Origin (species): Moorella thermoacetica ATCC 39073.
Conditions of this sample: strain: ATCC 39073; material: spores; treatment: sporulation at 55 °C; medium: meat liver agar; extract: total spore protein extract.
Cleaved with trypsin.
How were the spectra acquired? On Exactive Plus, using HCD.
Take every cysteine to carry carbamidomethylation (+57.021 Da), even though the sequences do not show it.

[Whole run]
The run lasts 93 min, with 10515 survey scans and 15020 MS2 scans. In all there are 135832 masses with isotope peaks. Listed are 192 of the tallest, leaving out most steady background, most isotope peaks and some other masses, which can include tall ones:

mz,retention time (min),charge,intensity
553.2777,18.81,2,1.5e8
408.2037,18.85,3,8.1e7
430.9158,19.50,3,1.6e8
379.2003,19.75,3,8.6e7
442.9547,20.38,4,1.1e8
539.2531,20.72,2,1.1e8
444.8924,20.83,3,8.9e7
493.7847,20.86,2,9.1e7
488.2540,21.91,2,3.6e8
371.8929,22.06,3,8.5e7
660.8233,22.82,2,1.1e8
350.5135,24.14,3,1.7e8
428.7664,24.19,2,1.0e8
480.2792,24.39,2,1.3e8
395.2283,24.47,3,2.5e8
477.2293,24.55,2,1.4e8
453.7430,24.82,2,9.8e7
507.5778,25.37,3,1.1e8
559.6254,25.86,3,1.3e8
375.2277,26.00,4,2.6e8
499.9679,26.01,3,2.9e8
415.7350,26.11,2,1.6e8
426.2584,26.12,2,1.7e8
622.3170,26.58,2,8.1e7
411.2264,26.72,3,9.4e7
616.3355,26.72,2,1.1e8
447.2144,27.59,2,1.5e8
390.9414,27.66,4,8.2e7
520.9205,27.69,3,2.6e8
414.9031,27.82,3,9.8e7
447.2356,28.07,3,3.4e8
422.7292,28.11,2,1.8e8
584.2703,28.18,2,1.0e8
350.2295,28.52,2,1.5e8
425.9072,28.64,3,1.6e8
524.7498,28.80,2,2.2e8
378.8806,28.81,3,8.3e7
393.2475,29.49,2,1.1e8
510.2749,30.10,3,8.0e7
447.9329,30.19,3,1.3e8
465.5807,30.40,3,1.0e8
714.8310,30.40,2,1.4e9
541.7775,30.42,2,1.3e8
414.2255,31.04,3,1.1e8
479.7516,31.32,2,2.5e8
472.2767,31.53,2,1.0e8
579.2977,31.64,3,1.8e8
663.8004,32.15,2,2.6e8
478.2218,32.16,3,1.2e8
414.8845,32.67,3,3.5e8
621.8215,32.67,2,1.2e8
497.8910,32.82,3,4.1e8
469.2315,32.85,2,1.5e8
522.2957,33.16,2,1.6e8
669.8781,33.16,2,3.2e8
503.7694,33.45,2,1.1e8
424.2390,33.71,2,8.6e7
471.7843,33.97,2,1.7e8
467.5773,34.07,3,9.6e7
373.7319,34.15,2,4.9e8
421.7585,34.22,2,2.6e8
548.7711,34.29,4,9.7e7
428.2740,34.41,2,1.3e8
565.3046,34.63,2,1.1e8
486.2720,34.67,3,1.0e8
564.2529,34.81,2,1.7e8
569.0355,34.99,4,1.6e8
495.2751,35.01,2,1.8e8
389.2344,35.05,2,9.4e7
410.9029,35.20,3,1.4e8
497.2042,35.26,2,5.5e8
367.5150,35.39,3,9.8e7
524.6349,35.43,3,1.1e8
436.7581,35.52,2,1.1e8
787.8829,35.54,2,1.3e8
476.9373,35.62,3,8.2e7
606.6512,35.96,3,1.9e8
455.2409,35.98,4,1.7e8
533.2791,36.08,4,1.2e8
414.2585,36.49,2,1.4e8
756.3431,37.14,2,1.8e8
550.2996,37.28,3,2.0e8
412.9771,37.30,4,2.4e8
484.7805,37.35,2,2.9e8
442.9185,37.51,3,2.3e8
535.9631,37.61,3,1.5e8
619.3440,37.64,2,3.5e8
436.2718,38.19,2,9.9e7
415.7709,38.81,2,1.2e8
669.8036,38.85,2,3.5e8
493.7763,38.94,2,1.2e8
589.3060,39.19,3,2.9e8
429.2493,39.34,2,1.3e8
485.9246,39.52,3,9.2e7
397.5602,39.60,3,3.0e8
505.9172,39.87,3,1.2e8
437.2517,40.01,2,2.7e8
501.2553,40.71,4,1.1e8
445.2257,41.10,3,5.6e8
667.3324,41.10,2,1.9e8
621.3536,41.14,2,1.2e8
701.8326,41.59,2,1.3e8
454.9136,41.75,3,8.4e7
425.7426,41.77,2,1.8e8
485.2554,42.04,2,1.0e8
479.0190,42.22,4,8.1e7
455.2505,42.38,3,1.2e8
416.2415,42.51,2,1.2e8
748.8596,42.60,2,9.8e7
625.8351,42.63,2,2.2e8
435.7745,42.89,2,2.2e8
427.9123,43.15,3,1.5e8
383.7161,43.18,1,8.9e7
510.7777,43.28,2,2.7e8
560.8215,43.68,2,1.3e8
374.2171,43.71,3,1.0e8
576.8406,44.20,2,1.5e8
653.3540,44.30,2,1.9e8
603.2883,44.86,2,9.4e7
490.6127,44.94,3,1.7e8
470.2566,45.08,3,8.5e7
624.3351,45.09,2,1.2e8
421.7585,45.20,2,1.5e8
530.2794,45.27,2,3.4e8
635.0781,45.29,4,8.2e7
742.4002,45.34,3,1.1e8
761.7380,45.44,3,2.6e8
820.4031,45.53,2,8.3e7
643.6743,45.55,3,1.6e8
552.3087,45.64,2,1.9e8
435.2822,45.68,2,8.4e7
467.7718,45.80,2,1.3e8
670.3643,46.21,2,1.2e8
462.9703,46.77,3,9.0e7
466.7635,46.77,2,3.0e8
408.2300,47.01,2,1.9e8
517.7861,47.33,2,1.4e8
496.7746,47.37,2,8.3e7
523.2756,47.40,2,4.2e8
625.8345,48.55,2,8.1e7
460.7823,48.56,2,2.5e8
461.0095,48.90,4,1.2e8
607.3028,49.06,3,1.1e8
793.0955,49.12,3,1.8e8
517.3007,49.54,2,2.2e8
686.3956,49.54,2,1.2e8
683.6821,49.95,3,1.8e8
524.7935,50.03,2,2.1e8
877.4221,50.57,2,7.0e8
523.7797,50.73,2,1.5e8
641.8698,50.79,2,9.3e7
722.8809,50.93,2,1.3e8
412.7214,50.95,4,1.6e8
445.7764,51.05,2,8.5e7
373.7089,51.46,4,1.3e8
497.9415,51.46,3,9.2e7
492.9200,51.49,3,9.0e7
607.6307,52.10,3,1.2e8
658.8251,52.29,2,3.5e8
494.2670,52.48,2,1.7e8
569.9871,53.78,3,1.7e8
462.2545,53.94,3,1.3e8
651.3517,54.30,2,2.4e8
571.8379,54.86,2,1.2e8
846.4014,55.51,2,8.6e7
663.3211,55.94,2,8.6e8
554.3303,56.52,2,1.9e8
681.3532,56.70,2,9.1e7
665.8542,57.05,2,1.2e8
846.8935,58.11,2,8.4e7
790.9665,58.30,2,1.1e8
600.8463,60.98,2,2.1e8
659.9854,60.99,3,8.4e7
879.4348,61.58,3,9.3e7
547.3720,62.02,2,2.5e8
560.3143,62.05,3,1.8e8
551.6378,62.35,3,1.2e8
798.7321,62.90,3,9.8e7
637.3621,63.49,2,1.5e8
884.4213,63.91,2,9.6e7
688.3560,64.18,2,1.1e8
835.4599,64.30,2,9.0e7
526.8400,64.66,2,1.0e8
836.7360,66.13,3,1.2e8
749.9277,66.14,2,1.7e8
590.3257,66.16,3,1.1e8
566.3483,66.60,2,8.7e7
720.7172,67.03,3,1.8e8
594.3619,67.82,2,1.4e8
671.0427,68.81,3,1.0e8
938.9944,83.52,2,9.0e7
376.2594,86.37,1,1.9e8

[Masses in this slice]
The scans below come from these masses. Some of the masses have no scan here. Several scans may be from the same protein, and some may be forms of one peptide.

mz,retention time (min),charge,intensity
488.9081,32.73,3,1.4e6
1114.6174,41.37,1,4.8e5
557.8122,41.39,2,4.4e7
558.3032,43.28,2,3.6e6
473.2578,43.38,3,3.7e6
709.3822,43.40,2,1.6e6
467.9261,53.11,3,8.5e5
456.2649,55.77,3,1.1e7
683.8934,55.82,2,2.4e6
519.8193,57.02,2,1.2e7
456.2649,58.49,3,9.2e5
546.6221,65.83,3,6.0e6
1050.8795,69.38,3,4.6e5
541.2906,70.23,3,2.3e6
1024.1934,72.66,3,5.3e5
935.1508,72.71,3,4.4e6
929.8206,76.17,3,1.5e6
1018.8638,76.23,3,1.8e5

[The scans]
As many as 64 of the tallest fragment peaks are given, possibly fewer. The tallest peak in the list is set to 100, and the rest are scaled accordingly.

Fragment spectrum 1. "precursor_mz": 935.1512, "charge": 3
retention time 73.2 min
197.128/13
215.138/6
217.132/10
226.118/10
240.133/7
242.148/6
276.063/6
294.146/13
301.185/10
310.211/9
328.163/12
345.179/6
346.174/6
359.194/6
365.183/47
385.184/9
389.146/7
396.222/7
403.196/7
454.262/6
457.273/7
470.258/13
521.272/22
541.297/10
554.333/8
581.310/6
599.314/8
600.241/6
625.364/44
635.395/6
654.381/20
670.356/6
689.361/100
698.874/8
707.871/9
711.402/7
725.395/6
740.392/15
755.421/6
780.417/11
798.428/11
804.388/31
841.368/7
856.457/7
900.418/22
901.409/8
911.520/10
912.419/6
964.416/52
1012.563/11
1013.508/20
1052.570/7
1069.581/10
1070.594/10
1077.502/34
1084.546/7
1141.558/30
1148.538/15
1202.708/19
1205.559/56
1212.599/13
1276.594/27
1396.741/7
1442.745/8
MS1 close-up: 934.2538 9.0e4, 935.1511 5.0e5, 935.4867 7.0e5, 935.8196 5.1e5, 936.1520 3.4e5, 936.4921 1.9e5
Peak identities:
294.146	y2 +M(+15.99)K
365.183	y3 +A
521.272	y5 +GV
689.361	y7 +PA
804.388	y8 +D
964.416	y9 +C
1077.502	y10 +L
1148.538	y11 +A
1205.559	y12 +G
1276.594	y13 +A
345.179	b3 +TDK
541.297	b5 +PV
654.381	b6 +I
711.402	b7 +G
798.428	b8 +S
911.520	b9 +L
1012.563	b10 +T
1069.581	b11 +G
707.871	b14(2+) +PFT
301.185	y3-CH4SO
457.273	y5-CH4SO
625.364	y7-CH4SO
740.392	y8-CH4SO
900.418	y9-CH4SO
1013.508	y10-CH4SO
1084.546	y11-CH4SO
1141.558	y12-CH4SO
1212.599	y13-CH4SO
780.417	b8-H2O
1396.741	b14-H2O
698.874	b14-H2O(2+)
755.421	b15-H2O(2+)
197.128	int(PV)
215.138	int(LT)
226.118	int(PAG)
242.148	int(LAG)
276.063	int(CD)
310.211	int(PVI)
328.163	int(PFT-H2O)
346.174	int(PFT)
389.146	int(LCD)
396.222	int(PAGVA)
403.196	int(TGPF)
454.262	int(PVIGS)
Candidates, best first:
#1 TDKPVIGSLTGPFTLAGALCDPAGVAM(+15.99)K - 0.99

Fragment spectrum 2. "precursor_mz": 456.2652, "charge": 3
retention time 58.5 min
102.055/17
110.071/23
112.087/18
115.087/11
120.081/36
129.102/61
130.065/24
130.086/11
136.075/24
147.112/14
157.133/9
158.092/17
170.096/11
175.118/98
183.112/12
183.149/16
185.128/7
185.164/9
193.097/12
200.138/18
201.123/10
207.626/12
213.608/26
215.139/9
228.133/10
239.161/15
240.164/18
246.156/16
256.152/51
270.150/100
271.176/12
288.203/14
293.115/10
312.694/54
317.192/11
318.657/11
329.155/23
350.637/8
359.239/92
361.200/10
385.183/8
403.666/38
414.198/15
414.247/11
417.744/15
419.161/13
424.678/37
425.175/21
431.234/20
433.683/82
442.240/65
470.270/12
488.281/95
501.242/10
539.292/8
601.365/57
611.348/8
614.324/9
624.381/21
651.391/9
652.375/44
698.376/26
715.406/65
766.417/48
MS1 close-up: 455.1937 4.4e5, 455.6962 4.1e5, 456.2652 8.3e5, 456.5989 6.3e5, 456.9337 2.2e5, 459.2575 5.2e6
Peak identities:
175.118	y1 +R
288.203	y2 +I
359.239	y3 +A
488.281	y4 +E
601.365	y5 +L
715.406	y6 +N
329.155	b3 +DGR
442.240	b4 +L
539.292	b5 +P
270.150	b5(2+)
652.375	b6 +I
766.417	b7 +N
158.092	y1-NH3
271.176	y2-NH3
470.270	y4-H2O
698.376	y6-NH3
414.247	a4
624.381	a6
157.133	int(AI-CO)
185.128	int(AI)
200.138	int(IN-CO)
228.133	int(IN)
102.055	imm. E
112.087	imm. R-NH3
Candidates, best first:
#1 DGRLPINLEAIR - 0.99

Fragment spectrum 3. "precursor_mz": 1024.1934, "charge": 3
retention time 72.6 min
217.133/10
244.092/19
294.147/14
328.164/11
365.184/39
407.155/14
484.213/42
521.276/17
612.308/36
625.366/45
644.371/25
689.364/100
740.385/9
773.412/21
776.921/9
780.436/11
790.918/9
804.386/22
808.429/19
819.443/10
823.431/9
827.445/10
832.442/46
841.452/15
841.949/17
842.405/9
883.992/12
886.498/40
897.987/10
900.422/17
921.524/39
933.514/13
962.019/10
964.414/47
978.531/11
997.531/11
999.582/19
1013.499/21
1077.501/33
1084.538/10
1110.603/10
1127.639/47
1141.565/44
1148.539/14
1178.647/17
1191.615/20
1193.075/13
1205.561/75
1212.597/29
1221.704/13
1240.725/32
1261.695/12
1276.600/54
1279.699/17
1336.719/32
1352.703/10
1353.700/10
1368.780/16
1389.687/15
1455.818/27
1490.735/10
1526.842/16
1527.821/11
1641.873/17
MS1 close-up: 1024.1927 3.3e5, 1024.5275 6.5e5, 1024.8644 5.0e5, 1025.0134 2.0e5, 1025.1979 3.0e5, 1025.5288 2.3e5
Against scan 1, this peptide measures about 267.13 Da heavier. Shared peaks include scan 1's y5, y7, y8, y9, y10, y11, y12 and y13. Moved by the same mass: that scan's b3 to 612.308 (b5 here), b5 to 808.429 (b7 here), b6 to 921.524 (b8 here), b7 to 978.531 (b9 here), b9 to 1178.647 (b11 here).
Peak identities:
294.147	y2 +M(+15.99)K
365.184	y3 +A
521.276	y5 +GV
689.364	y7 +PA
804.386	y8 +D
964.414	y9 +C
1077.501	y10 +L
1148.539	y11 +A
1205.561	y12 +G
1276.600	y13 +A
1389.687	y14 +L
1490.735	y15 +T
484.213	b4
612.308	b5 +K
808.429	b7 +PV
921.524	b8 +I
978.531	b9 +G
1178.647	b11 +SL
1279.699	b12 +T
1336.719	b13 +G
790.918	b15(2+) +PF
841.452	b16(2+) +T
897.987	b17(2+) +L
933.514	b18(2+) +A
962.019	b19(2+) +G
997.531	b20(2+) +A
1191.615	b23(2+) +LCD
1353.700	b27(2+)
625.366	y7-CH4SO
900.422	y9-CH4SO
1013.499	y10-CH4SO
1084.538	y11-CH4SO
1141.565	y12-CH4SO
1212.597	y13-CH4SO
1261.695	b12-H2O
832.442	b16-H2O(2+)
780.436	a7
841.949	b16(2+) 13C
Candidates, best first:
#1 (-17.03)-QRTDKPVIGSLTGPFTLAGALCDPAGVAM(+15.99)K - 0.99

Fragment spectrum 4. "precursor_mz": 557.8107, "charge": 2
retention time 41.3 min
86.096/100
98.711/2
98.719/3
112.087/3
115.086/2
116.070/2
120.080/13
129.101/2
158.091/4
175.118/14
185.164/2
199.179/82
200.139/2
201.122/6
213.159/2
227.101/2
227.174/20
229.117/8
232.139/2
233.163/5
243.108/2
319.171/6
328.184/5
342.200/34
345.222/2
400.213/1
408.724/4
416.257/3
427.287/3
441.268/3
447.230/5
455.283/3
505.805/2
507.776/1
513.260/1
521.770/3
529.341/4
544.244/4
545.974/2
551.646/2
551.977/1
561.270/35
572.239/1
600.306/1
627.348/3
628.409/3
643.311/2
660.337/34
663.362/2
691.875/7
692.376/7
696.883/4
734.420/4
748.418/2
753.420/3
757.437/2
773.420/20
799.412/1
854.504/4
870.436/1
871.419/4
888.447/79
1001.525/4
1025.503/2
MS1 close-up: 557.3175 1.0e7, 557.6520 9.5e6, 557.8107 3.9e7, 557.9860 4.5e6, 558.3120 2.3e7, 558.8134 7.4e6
Peak identities:
175.118	y1 +R
232.139	y2 +G
319.171	y3 +S
447.230	y4 +Q
561.270	y5 +N
660.337	y6 +V
773.420	y7 +L
888.447	y8 +D
1001.525	y9 +I
227.174	b2 +LI
342.200	b3 +D
455.283	b4 +L
158.091	y1-NH3
544.244	y5-NH3
643.311	y6-NH3
870.436	y8-H2O
871.419	y8-NH3
199.179	a2
427.287	a4
185.164	int(LV-CO)
201.122	int(ID-CO)
213.159	int(LV)
229.117	int(ID)
243.108	int(NQ)
328.184	int(DLV)
441.268	int(IDLV)
86.096	imm. L/I
112.087	imm. R-NH3
Candidates, best first:
#1 LIDLVNQSGR - 0.90

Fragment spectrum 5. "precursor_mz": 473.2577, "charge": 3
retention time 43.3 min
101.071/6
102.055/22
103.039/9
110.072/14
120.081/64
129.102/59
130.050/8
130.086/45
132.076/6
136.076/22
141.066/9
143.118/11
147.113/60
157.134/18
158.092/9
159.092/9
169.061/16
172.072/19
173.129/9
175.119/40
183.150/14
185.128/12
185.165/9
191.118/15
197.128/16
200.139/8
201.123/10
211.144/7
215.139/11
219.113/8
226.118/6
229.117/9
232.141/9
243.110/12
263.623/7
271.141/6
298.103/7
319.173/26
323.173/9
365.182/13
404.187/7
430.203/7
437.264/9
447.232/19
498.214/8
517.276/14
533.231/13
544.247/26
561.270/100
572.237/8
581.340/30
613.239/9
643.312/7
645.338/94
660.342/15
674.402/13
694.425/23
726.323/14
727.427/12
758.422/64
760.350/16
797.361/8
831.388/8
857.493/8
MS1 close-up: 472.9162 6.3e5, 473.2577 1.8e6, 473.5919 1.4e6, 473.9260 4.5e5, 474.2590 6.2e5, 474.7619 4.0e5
Compared with scan 4, the neutral mass is about 303.14 Da heavier. The peaks in common include scan 4's y1, y2, y3, y4, y5 and y6. Shifted by that mass: scan 4's b3 to 645.338 (b5 here), b4 to 758.422 (b6 here).
Peak identities:
175.119	y1 +R
232.141	y2 +G
319.173	y3 +S
447.232	y4 +Q
561.270	y5 +N
660.342	y6 +V
645.338	b5
323.173	b5(2+)
758.422	b6 +L
857.493	b7 +V
158.092	y1-NH3
430.203	y4-NH3
544.247	y5-NH3
643.312	y6-NH3
581.340	b5-CH4SO
694.425	b6-CH4SO
101.071	imm. Q
Candidates, best first:
#1 M(+15.99)RLIDLVNQSGR - 0.99

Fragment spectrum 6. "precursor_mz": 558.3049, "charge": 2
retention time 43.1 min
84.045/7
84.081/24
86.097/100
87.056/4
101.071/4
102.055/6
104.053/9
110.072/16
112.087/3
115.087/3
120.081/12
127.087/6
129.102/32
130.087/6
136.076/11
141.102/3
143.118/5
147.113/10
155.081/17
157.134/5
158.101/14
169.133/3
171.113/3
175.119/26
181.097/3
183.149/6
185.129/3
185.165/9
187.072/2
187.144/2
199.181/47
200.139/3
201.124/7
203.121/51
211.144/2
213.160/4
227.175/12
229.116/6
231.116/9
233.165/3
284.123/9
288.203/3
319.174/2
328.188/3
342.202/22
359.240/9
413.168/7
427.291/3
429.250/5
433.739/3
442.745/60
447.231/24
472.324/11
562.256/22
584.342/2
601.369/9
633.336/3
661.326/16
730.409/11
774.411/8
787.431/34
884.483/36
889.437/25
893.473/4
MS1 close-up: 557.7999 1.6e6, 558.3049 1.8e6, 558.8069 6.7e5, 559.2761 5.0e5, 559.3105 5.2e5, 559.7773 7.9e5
Against scan 4, the neutral mass is about 0.99 Da heavier. The peaks in common include that scan's b2, b3, y1, y3 and y4. Moved by the same mass: that scan's y5 to 562.256, y6 to 661.326, y7 to 774.411, y8 to 889.437.
Peak identities:
175.119	y1 +R
319.174	y3 +SG
447.231	y4 +Q
562.256	y5 +N(+0.98)
661.326	y6 +V
774.411	y7 +L
889.437	y8 +D
227.175	b2 +LI
342.202	b3 +D
199.181	a2
185.165	int(LV-CO)
201.124	int(ID-CO)
213.160	int(LV)
229.116	int(ID)
328.188	int(DLV)
84.045	imm. Q-NH3
86.097	imm. L/I
101.071	imm. Q
112.087	imm. R-NH3
Candidates, best first:
#1 LIDLVN(+0.98)QSGR - 0.98
Probably mixed in: MVPGEEIAIR (2+, m/z 557.80): b2 231.116, y2 288.203, y3 359.240, y4 472.324, y5 601.369, y6 730.409, y7 787.431, y8 884.483

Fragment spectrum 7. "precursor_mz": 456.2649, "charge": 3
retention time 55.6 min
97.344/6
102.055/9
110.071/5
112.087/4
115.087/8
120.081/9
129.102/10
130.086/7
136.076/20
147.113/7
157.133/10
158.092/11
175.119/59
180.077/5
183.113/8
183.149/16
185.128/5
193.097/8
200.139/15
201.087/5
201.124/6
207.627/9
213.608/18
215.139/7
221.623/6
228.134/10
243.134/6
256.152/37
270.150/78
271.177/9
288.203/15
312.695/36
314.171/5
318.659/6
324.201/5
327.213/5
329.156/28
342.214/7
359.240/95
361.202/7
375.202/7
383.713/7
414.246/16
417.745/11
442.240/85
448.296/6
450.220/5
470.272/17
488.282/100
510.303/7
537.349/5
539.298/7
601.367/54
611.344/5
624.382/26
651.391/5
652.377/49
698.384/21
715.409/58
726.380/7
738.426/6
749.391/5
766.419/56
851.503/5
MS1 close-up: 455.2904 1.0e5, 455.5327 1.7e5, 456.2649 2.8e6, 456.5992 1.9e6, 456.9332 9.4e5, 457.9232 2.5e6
Same precursor as scan 2, but 3 min earlier. The peaks in common include scan 2's b6, b7, y1, y2, y3, y4, y5 and y6.
Peak identities:
175.119	y1 +R
288.203	y2 +I
359.240	y3 +A
488.282	y4 +E
601.367	y5 +L
715.409	y6 +N
329.156	b3 +DGR
442.240	b4 +L
221.623	b4(2+)
539.298	b5 +P
270.150	b5(2+)
652.377	b6 +I
766.419	b7 +N
383.713	b7(2+)
158.092	y1-NH3
271.177	y2-NH3
342.214	y3-NH3
470.272	y4-H2O
698.384	y6-NH3
749.391	b7-NH3
375.202	b7-NH3(2+)
414.246	a4
624.382	a6
738.426	a7
157.133	int(AI-CO)
185.128	int(AI)
200.139	int(IN-CO)
201.087	int(EA)
215.139	int(LE-CO)
228.134	int(IN)
243.134	int(LE)
314.171	int(LEA)
327.213	int(GRL)
102.055	imm. E
112.087	imm. R-NH3
Candidates, best first:
#1 DGRLPINLEAIR - 0.99

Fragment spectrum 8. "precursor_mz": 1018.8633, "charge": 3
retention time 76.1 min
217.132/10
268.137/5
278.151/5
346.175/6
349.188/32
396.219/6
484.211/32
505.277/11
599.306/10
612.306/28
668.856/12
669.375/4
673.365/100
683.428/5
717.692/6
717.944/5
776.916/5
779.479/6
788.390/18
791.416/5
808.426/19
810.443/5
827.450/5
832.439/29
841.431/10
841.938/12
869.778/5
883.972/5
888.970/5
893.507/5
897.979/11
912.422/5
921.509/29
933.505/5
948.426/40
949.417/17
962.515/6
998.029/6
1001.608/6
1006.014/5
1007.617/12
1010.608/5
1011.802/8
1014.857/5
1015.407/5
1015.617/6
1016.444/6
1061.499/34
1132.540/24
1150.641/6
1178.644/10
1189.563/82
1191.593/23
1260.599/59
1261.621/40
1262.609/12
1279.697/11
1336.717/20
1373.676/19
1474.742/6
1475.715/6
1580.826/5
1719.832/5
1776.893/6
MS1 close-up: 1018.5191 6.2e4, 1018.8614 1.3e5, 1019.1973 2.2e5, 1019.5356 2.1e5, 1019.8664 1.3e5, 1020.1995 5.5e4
Compared with scan 3, this peptide measures about 15.99 Da lighter. The peaks in common include that scan's b7, b8, b11, b12, b13, b17(2+), b18(2+) and b23(2+). Shifted by that mass: that scan's y2 to 278.151, y3 to 349.188, y5 to 505.277, y7 to 673.365, y8 to 788.390.
Peak identities:
278.151	y2 +MK
349.188	y3 +A
505.277	y5 +GV
673.365	y7 +PA
788.390	y8 +D
948.426	y9 +C
1061.499	y10 +L
1132.540	y11 +A
1189.563	y12 +G
1260.599	y13 +A
1373.676	y14 +L
1474.742	y15 +T
268.137	b2 +(-17.03)-QR
484.211	b4 +TD
612.306	b5 +K
808.426	b7 +PV
921.509	b8 +I
1178.644	b11 +GSL
1279.697	b12 +T
1336.717	b13 +G
668.856	b13(2+)
1580.826	b15 +PF
897.979	b17(2+) +TL
933.505	b18(2+) +A
1191.593	b23(2+)
346.175	b6-H2O(2+)
832.439	b16-H2O(2+)
888.970	b17-H2O(2+)
396.219	int(PAGVA)
Candidates, best first:
#1 (-17.03)-QRTDKPVIGSLTGPFTLAGALCDPAGVAMK - 0.99

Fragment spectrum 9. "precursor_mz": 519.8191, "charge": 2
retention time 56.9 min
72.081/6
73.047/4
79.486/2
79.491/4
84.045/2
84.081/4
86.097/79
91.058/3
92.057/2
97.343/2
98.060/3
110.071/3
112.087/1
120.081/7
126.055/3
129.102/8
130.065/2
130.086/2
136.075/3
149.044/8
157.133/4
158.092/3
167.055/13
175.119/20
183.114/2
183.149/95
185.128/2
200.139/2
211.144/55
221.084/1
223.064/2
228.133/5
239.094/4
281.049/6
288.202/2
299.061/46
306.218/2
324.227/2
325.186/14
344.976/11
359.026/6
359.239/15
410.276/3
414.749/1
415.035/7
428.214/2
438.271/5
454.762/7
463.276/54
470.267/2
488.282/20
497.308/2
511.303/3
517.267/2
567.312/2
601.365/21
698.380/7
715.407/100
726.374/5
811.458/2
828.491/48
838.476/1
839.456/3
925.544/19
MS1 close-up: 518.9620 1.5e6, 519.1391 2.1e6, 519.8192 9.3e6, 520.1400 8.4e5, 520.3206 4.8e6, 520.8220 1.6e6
Relative to scan 7, the neutral mass is about 328.15 Da lighter. The peaks in common include that scan's y1, y2, y3, y4, y5 and y6. Moved by the same mass: scan 7's b5 to 211.144 (b2 here), b6 to 324.227 (b3 here), b7 to 438.271 (b4 here).
Peak identities:
175.119	y1 +R
288.202	y2 +I
359.239	y3 +A
488.282	y4 +E
601.365	y5 +L
715.407	y6 +N
828.491	y7 +I
414.749	y7(2+)
925.544	y8 +P
463.276	y8(2+)
211.144	b2 +LP
324.227	b3 +I
438.271	b4 +N
158.092	y1-NH3
470.267	y4-H2O
698.380	y6-NH3
811.458	y7-NH3
454.762	y8-NH3(2+)
306.218	b3-H2O
183.149	a2
410.276	a4
511.303	parent-NH3(2+)
157.133	int(AI-CO)
185.128	int(AI)
200.139	int(IN-CO)
228.133	int(IN)
325.186	int(PIN)
428.214	int(NLEA)
567.312	int(PINLE)
84.045	imm. E-H2O
86.097	imm. L/I
112.087	imm. R-NH3
Candidates, best first:
#1 LPINLEAIR - 0.99

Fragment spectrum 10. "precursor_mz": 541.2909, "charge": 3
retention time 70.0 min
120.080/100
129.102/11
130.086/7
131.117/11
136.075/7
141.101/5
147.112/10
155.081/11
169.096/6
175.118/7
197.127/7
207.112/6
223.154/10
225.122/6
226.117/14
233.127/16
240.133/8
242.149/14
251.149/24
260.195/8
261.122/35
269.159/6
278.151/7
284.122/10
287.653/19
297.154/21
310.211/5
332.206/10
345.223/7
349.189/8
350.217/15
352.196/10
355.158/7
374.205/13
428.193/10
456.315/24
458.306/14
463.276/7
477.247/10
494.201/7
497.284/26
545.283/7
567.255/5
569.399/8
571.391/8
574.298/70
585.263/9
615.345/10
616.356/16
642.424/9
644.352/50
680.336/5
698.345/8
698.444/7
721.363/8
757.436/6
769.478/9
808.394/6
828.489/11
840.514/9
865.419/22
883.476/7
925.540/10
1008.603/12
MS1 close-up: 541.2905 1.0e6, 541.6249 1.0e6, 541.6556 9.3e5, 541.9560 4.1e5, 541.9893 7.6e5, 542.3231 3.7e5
Peak identities:
147.112	y1 +K
278.151	y2 +M
349.189	y3 +A
477.247	y5 +GA
574.298	y6 +P
287.653	y6(2+)
721.363	y7 +F
808.394	y8 +S
865.419	y9 +G
251.149	b2 +HL
350.217	b3 +V
497.284	b4 +F
644.352	b5 +F
757.436	b6 +I
129.102	y1-H2O
130.086	y1-NH3
261.122	y2-NH3
332.206	b3-H2O
883.476	b8-H2O
223.154	a2
616.356	a5
155.081	int(PG)
226.117	int(PGA)
297.154	int(PGAA)
428.193	int(PGAAM)
120.080	imm. F
Candidates, best first:
#1 HLVFFIGSFPGAAMK - 0.99
Probably mixed in: LQPYIPAAAELPVLK (3+, m/z 541.66): b2 242.149, y2 260.195, y4 456.315, y5 569.399, b5 615.345, y6 698.444, y7 769.478, y8 840.514, y10 1008.603

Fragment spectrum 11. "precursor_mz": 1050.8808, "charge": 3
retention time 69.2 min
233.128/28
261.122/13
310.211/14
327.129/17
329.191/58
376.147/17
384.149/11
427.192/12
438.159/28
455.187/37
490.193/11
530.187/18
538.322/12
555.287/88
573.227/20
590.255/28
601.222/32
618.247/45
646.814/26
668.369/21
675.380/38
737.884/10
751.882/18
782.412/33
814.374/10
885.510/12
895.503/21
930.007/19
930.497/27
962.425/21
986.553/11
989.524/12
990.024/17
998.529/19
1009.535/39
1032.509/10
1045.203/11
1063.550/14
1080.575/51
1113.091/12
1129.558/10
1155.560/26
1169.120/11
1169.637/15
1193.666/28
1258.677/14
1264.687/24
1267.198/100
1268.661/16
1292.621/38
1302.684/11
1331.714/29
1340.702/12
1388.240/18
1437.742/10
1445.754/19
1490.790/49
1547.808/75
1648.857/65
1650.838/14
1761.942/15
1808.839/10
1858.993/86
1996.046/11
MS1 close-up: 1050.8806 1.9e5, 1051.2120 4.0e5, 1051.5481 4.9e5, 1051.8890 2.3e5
Peak identities:
329.191	y3 +PGR
555.287	y5 +PE
668.369	y6 +L
782.412	y7 +N
895.503	y8 +L
1009.535	y9 +N
1080.575	y10 +A
1193.666	y11 +L
1264.687	y12 +A
1490.790	y14 +PE
1547.808	y15 +G
1648.857	y16 +T
1761.942	y17 +I
1858.993	y18 +P
930.007	y18(2+)
1996.046	y19 +H
998.529	y19(2+)
1169.120	y22(2+) +LVE
1267.198	y24(2+) +PV
1388.240	y27(2+) +NGA
1445.754	y28(2+) +D
261.122	b2 +YP
376.147	b3 +D
490.193	b4 +N
618.247	b6 +GA
814.374	b8 +PV
1155.560	b11 +LVE
1292.621	b12 +H
646.814	b12(2+)
751.882	b14(2+) +PI
1063.550	y10-NH3
989.524	y19-H2O(2+)
990.024	y19-NH3(2+)
1258.677	y24-NH3(2+)
530.187	b5-NH3
601.222	b6-NH3
233.128	a2
590.255	a6
1045.203	parent-NH3(3+)
310.211	int(PVL)
327.129	int(PDN)
384.149	int(PDNG)
455.187	int(PDNGA)
538.322	int(PVLVE)
675.380	int(PVLVEH)
Candidates, best first:
#1 YPDNGAPVLVEHPITGPEALANLNLPEPGR - 0.99

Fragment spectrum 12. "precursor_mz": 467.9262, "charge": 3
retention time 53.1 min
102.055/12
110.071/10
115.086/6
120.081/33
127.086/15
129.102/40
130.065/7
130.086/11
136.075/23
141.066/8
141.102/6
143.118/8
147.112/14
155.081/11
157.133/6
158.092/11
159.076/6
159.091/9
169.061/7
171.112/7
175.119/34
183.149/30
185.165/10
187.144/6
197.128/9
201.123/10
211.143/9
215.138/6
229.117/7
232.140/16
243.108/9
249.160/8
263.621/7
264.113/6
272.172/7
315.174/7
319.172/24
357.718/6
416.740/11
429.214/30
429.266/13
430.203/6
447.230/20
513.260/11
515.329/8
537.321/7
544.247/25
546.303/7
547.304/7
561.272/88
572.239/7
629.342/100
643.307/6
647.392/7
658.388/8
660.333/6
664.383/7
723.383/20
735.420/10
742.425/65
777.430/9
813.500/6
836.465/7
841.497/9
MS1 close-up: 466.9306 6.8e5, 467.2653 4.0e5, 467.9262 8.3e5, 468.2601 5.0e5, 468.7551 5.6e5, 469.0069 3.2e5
Compared with scan 5, the neutral mass is about 15.99 Da lighter. Recurring here: that scan's y1, y2, y3, y4 and y5. Moved by the same mass, divided by the ion's charge: scan 5's b5 to 629.342, b5(2+) to 315.174, b6 to 742.425, b7 to 841.497.
Peak identities:
175.119	y1 +R
232.140	y2 +G
319.172	y3 +S
447.230	y4 +Q
561.272	y5 +N
629.342	b5
315.174	b5(2+)
742.425	b6 +L
841.497	b7 +V
158.092	y1-NH3
430.203	y4-NH3
544.247	y5-NH3
813.500	a7
201.123	int(ID-CO)
229.117	int(ID)
243.108	int(NQ)
Candidates, best first:
#1 MRLIDLVNQSGR - 0.99

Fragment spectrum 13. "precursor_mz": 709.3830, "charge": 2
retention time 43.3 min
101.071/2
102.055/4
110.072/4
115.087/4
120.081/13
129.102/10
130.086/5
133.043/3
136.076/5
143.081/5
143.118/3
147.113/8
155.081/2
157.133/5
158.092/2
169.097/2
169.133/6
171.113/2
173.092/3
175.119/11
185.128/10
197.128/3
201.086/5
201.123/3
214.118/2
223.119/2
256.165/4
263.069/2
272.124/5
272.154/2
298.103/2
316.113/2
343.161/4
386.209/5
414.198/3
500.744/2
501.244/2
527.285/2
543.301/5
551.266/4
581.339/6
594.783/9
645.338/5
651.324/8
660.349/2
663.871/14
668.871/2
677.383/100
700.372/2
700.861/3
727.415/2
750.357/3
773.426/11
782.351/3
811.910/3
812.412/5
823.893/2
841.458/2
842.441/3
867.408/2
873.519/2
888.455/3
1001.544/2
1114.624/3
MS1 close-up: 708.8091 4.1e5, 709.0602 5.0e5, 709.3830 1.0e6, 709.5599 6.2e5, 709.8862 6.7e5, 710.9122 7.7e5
The same neutral mass as scan 5, in a different charge state and at about the same time. Shared peaks include scan 5's b5, y1 and y6.
Peak identities:
175.119	y1 +R
660.349	y6
773.426	y7 +L
888.455	y8 +D
1001.544	y9 +I
1114.624	y10 +L
645.338	b5
158.092	y1-NH3
581.339	b5-CH4SO
677.383	parent-CH4SO(2+)
700.372	parent-H2O(2+)
700.861	parent-NH3(2+)
101.071	imm. Q
Candidates, best first:
#1 M(+15.99)RLIDLVNQSGR - 0.90

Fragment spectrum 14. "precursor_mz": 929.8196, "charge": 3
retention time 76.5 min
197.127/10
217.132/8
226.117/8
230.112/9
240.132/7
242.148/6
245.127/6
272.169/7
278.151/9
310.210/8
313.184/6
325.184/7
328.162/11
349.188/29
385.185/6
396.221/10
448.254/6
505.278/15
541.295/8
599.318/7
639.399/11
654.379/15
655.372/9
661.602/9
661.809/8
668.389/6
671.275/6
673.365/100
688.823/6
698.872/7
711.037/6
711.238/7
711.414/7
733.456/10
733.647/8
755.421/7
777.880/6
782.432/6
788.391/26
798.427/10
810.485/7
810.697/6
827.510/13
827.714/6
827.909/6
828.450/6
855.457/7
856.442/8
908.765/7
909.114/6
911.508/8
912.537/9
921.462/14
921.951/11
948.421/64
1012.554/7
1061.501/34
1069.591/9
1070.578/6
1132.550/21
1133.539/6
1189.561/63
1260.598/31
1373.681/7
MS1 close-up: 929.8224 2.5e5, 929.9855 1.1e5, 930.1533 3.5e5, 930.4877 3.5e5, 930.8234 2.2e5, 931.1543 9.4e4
Against scan 1, the neutral mass is about 15.99 Da lighter. Shared peaks include that scan's b5, b6, b8, b9, b10 and b11. Shifted by that mass: that scan's y2 to 278.151, y3 to 349.188, y5 to 505.278, y7 to 673.365, y8 to 788.391.
Peak identities:
278.151	y2 +MK
349.188	y3 +A
448.254	y4 +V
505.278	y5 +G
673.365	y7 +PA
788.391	y8 +D
948.421	y9 +C
1061.501	y10 +L
1132.550	y11 +A
1189.561	y12 +G
1260.598	y13 +A
1373.681	y14 +L
541.295	b5
654.379	b6 +I
798.427	b8 +GS
911.508	b9 +L
1012.554	b10 +T
1069.591	b11 +G
828.450	b17(2+)
698.872	b14-H2O(2+)
755.421	b15-H2O(2+)
855.457	b18-NH3(2+)
197.127	int(PV)
217.132	int(PF-CO)
226.117	int(PAG)
242.148	int(LAG)
245.127	int(PF)
310.210	int(PVI)
313.184	int(LAGA)
325.184	int(PAGV)
396.221	int(PAGVA)
Candidates, best first:
#1 TDKPVIGSLTGPFTLAGALCDPAGVAMK - 0.99

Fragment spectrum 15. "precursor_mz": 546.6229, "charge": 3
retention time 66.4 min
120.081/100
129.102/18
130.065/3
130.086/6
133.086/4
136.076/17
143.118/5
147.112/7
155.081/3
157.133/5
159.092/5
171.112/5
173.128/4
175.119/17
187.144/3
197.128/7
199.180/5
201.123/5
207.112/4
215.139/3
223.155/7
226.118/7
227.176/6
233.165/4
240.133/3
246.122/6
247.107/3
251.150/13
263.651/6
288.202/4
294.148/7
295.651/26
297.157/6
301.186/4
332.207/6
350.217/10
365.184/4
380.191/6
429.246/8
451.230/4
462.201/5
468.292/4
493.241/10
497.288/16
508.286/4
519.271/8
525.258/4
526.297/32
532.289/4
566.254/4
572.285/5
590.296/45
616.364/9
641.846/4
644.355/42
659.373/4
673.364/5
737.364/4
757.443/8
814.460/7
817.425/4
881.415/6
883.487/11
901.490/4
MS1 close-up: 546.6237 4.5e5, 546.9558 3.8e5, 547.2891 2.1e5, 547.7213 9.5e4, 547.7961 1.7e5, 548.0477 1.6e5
Against scan 10, this peptide measures about 16.00 Da heavier. Shared peaks include that scan's b2, b3, b4, b5, b6 and y1. Moved by the same mass, divided by the ion's charge: scan 10's y2 to 294.148, y3 to 365.184, y5 to 493.241, y6 to 590.296, y6(2+) to 295.651.
Peak identities:
147.112	y1 +K
294.148	y2 +M(+15.99)
365.184	y3 +A
493.241	y5 +GA
590.296	y6 +P
295.651	y6(2+)
737.364	y7 +F
881.415	y9 +GS
251.150	b2 +HL
350.217	b3 +V
497.288	b4 +F
644.355	b5 +F
757.443	b6 +I
814.460	b7 +G
901.490	b8 +S
129.102	y1-H2O
130.086	y1-NH3
301.186	y3-CH4SO
429.246	y5-CH4SO
526.297	y6-CH4SO
263.651	y6-CH4SO(2+)
673.364	y7-CH4SO
332.207	b3-H2O
883.487	b8-H2O
223.155	a2
616.364	a5
143.118	int(IG-CO)
155.081	int(PG)
171.112	int(IG)
226.118	int(PGA)
297.157	int(PGAA)
120.081	imm. F
Candidates, best first:
#1 HLVFFIGSFPGAAM(+15.99)K - 0.99

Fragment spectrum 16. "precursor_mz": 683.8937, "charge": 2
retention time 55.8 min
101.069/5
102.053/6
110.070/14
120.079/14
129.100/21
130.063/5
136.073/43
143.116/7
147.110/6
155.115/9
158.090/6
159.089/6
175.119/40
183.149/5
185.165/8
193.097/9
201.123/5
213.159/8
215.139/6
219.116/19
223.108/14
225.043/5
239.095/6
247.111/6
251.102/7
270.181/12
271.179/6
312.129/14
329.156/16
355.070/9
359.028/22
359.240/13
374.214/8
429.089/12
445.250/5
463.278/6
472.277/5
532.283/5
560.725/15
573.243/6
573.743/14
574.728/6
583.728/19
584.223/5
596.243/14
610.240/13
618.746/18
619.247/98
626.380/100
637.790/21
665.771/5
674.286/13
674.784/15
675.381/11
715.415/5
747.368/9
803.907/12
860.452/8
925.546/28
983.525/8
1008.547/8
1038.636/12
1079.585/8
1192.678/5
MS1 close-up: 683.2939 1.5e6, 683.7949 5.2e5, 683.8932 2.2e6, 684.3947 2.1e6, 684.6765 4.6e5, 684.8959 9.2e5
Same neutral mass as scan 7, at another charge and at about the same time. The peaks in common include scan 7's b3, y1, y3 and y6.
Peak identities:
175.119	y1 +R
359.240	y3 +AI
715.415	y6 +NLE
925.546	y8 +PI
463.278	y8(2+)
1038.636	y9 +L
626.380	y11(2+) +GR
329.156	b3 +DGR
1008.547	b9
1079.585	b10 +A
1192.678	b11 +I
158.090	y1-NH3
271.179	y2-NH3
312.129	b3-NH3
675.381	parent-NH3(2+)
Candidates, best first:
#1 DGRLPINLEAIR - 0.99

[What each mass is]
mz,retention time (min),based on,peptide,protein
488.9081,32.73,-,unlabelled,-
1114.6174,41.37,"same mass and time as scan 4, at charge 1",LIDLVNQSGR,Cobalamin B12-binding protein (Q2RII2)
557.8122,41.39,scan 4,LIDLVNQSGR,Cobalamin B12-binding protein (Q2RII2)
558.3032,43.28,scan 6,LIDLVN(+0.98)QSGR,Cobalamin B12-binding protein (Q2RII2)
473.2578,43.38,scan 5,M(+15.99)RLIDLVNQSGR,Cobalamin B12-binding protein (Q2RII2)
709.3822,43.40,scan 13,M(+15.99)RLIDLVNQSGR,Cobalamin B12-binding protein (Q2RII2)
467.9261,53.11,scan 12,MRLIDLVNQSGR,Cobalamin B12-binding protein (Q2RII2)
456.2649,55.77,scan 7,DGRLPINLEAIR,Cobalamin B12-binding protein (Q2RII2)
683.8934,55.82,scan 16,DGRLPINLEAIR,Cobalamin B12-binding protein (Q2RII2)
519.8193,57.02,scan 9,LPINLEAIR,Cobalamin B12-binding protein (Q2RII2)
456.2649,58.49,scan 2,DGRLPINLEAIR,Cobalamin B12-binding protein (Q2RII2)
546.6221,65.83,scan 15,HLVFFIGSFPGAAM(+15.99)K,Cobalamin B12-binding protein (Q2RII2)
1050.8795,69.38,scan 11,YPDNGAPVLVEHPITGPEALANLNLPEPGR,Cobalamin B12-binding protein (Q2RII2)
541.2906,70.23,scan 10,HLVFFIGSFPGAAMK,Cobalamin B12-binding protein (Q2RII2)
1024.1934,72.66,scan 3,(-17.03)-QRTDKPVIGSLTGPFTLAGALCDPAGVAM(+15.99)K,Cobalamin B12-binding protein (Q2RII2)
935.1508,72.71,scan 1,TDKPVIGSLTGPFTLAGALCDPAGVAM(+15.99)K,Cobalamin B12-binding protein (Q2RII2)
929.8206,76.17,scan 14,TDKPVIGSLTGPFTLAGALCDPAGVAMK,Cobalamin B12-binding protein (Q2RII2)
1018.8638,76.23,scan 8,(-17.03)-QRTDKPVIGSLTGPFTLAGALCDPAGVAMK,Cobalamin B12-binding protein (Q2RII2)

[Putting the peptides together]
- Scans 1, 2, 3, 4, 5, 6, 7, 8, 9, 10, 11, 12, 13, 14, 15 and 16: 8 peptides of Cobalamin B12-binding protein (Moth_1447, Q2RII2). These scans cover residues 1-27, 76-117 and 121-150 of its 556 residues.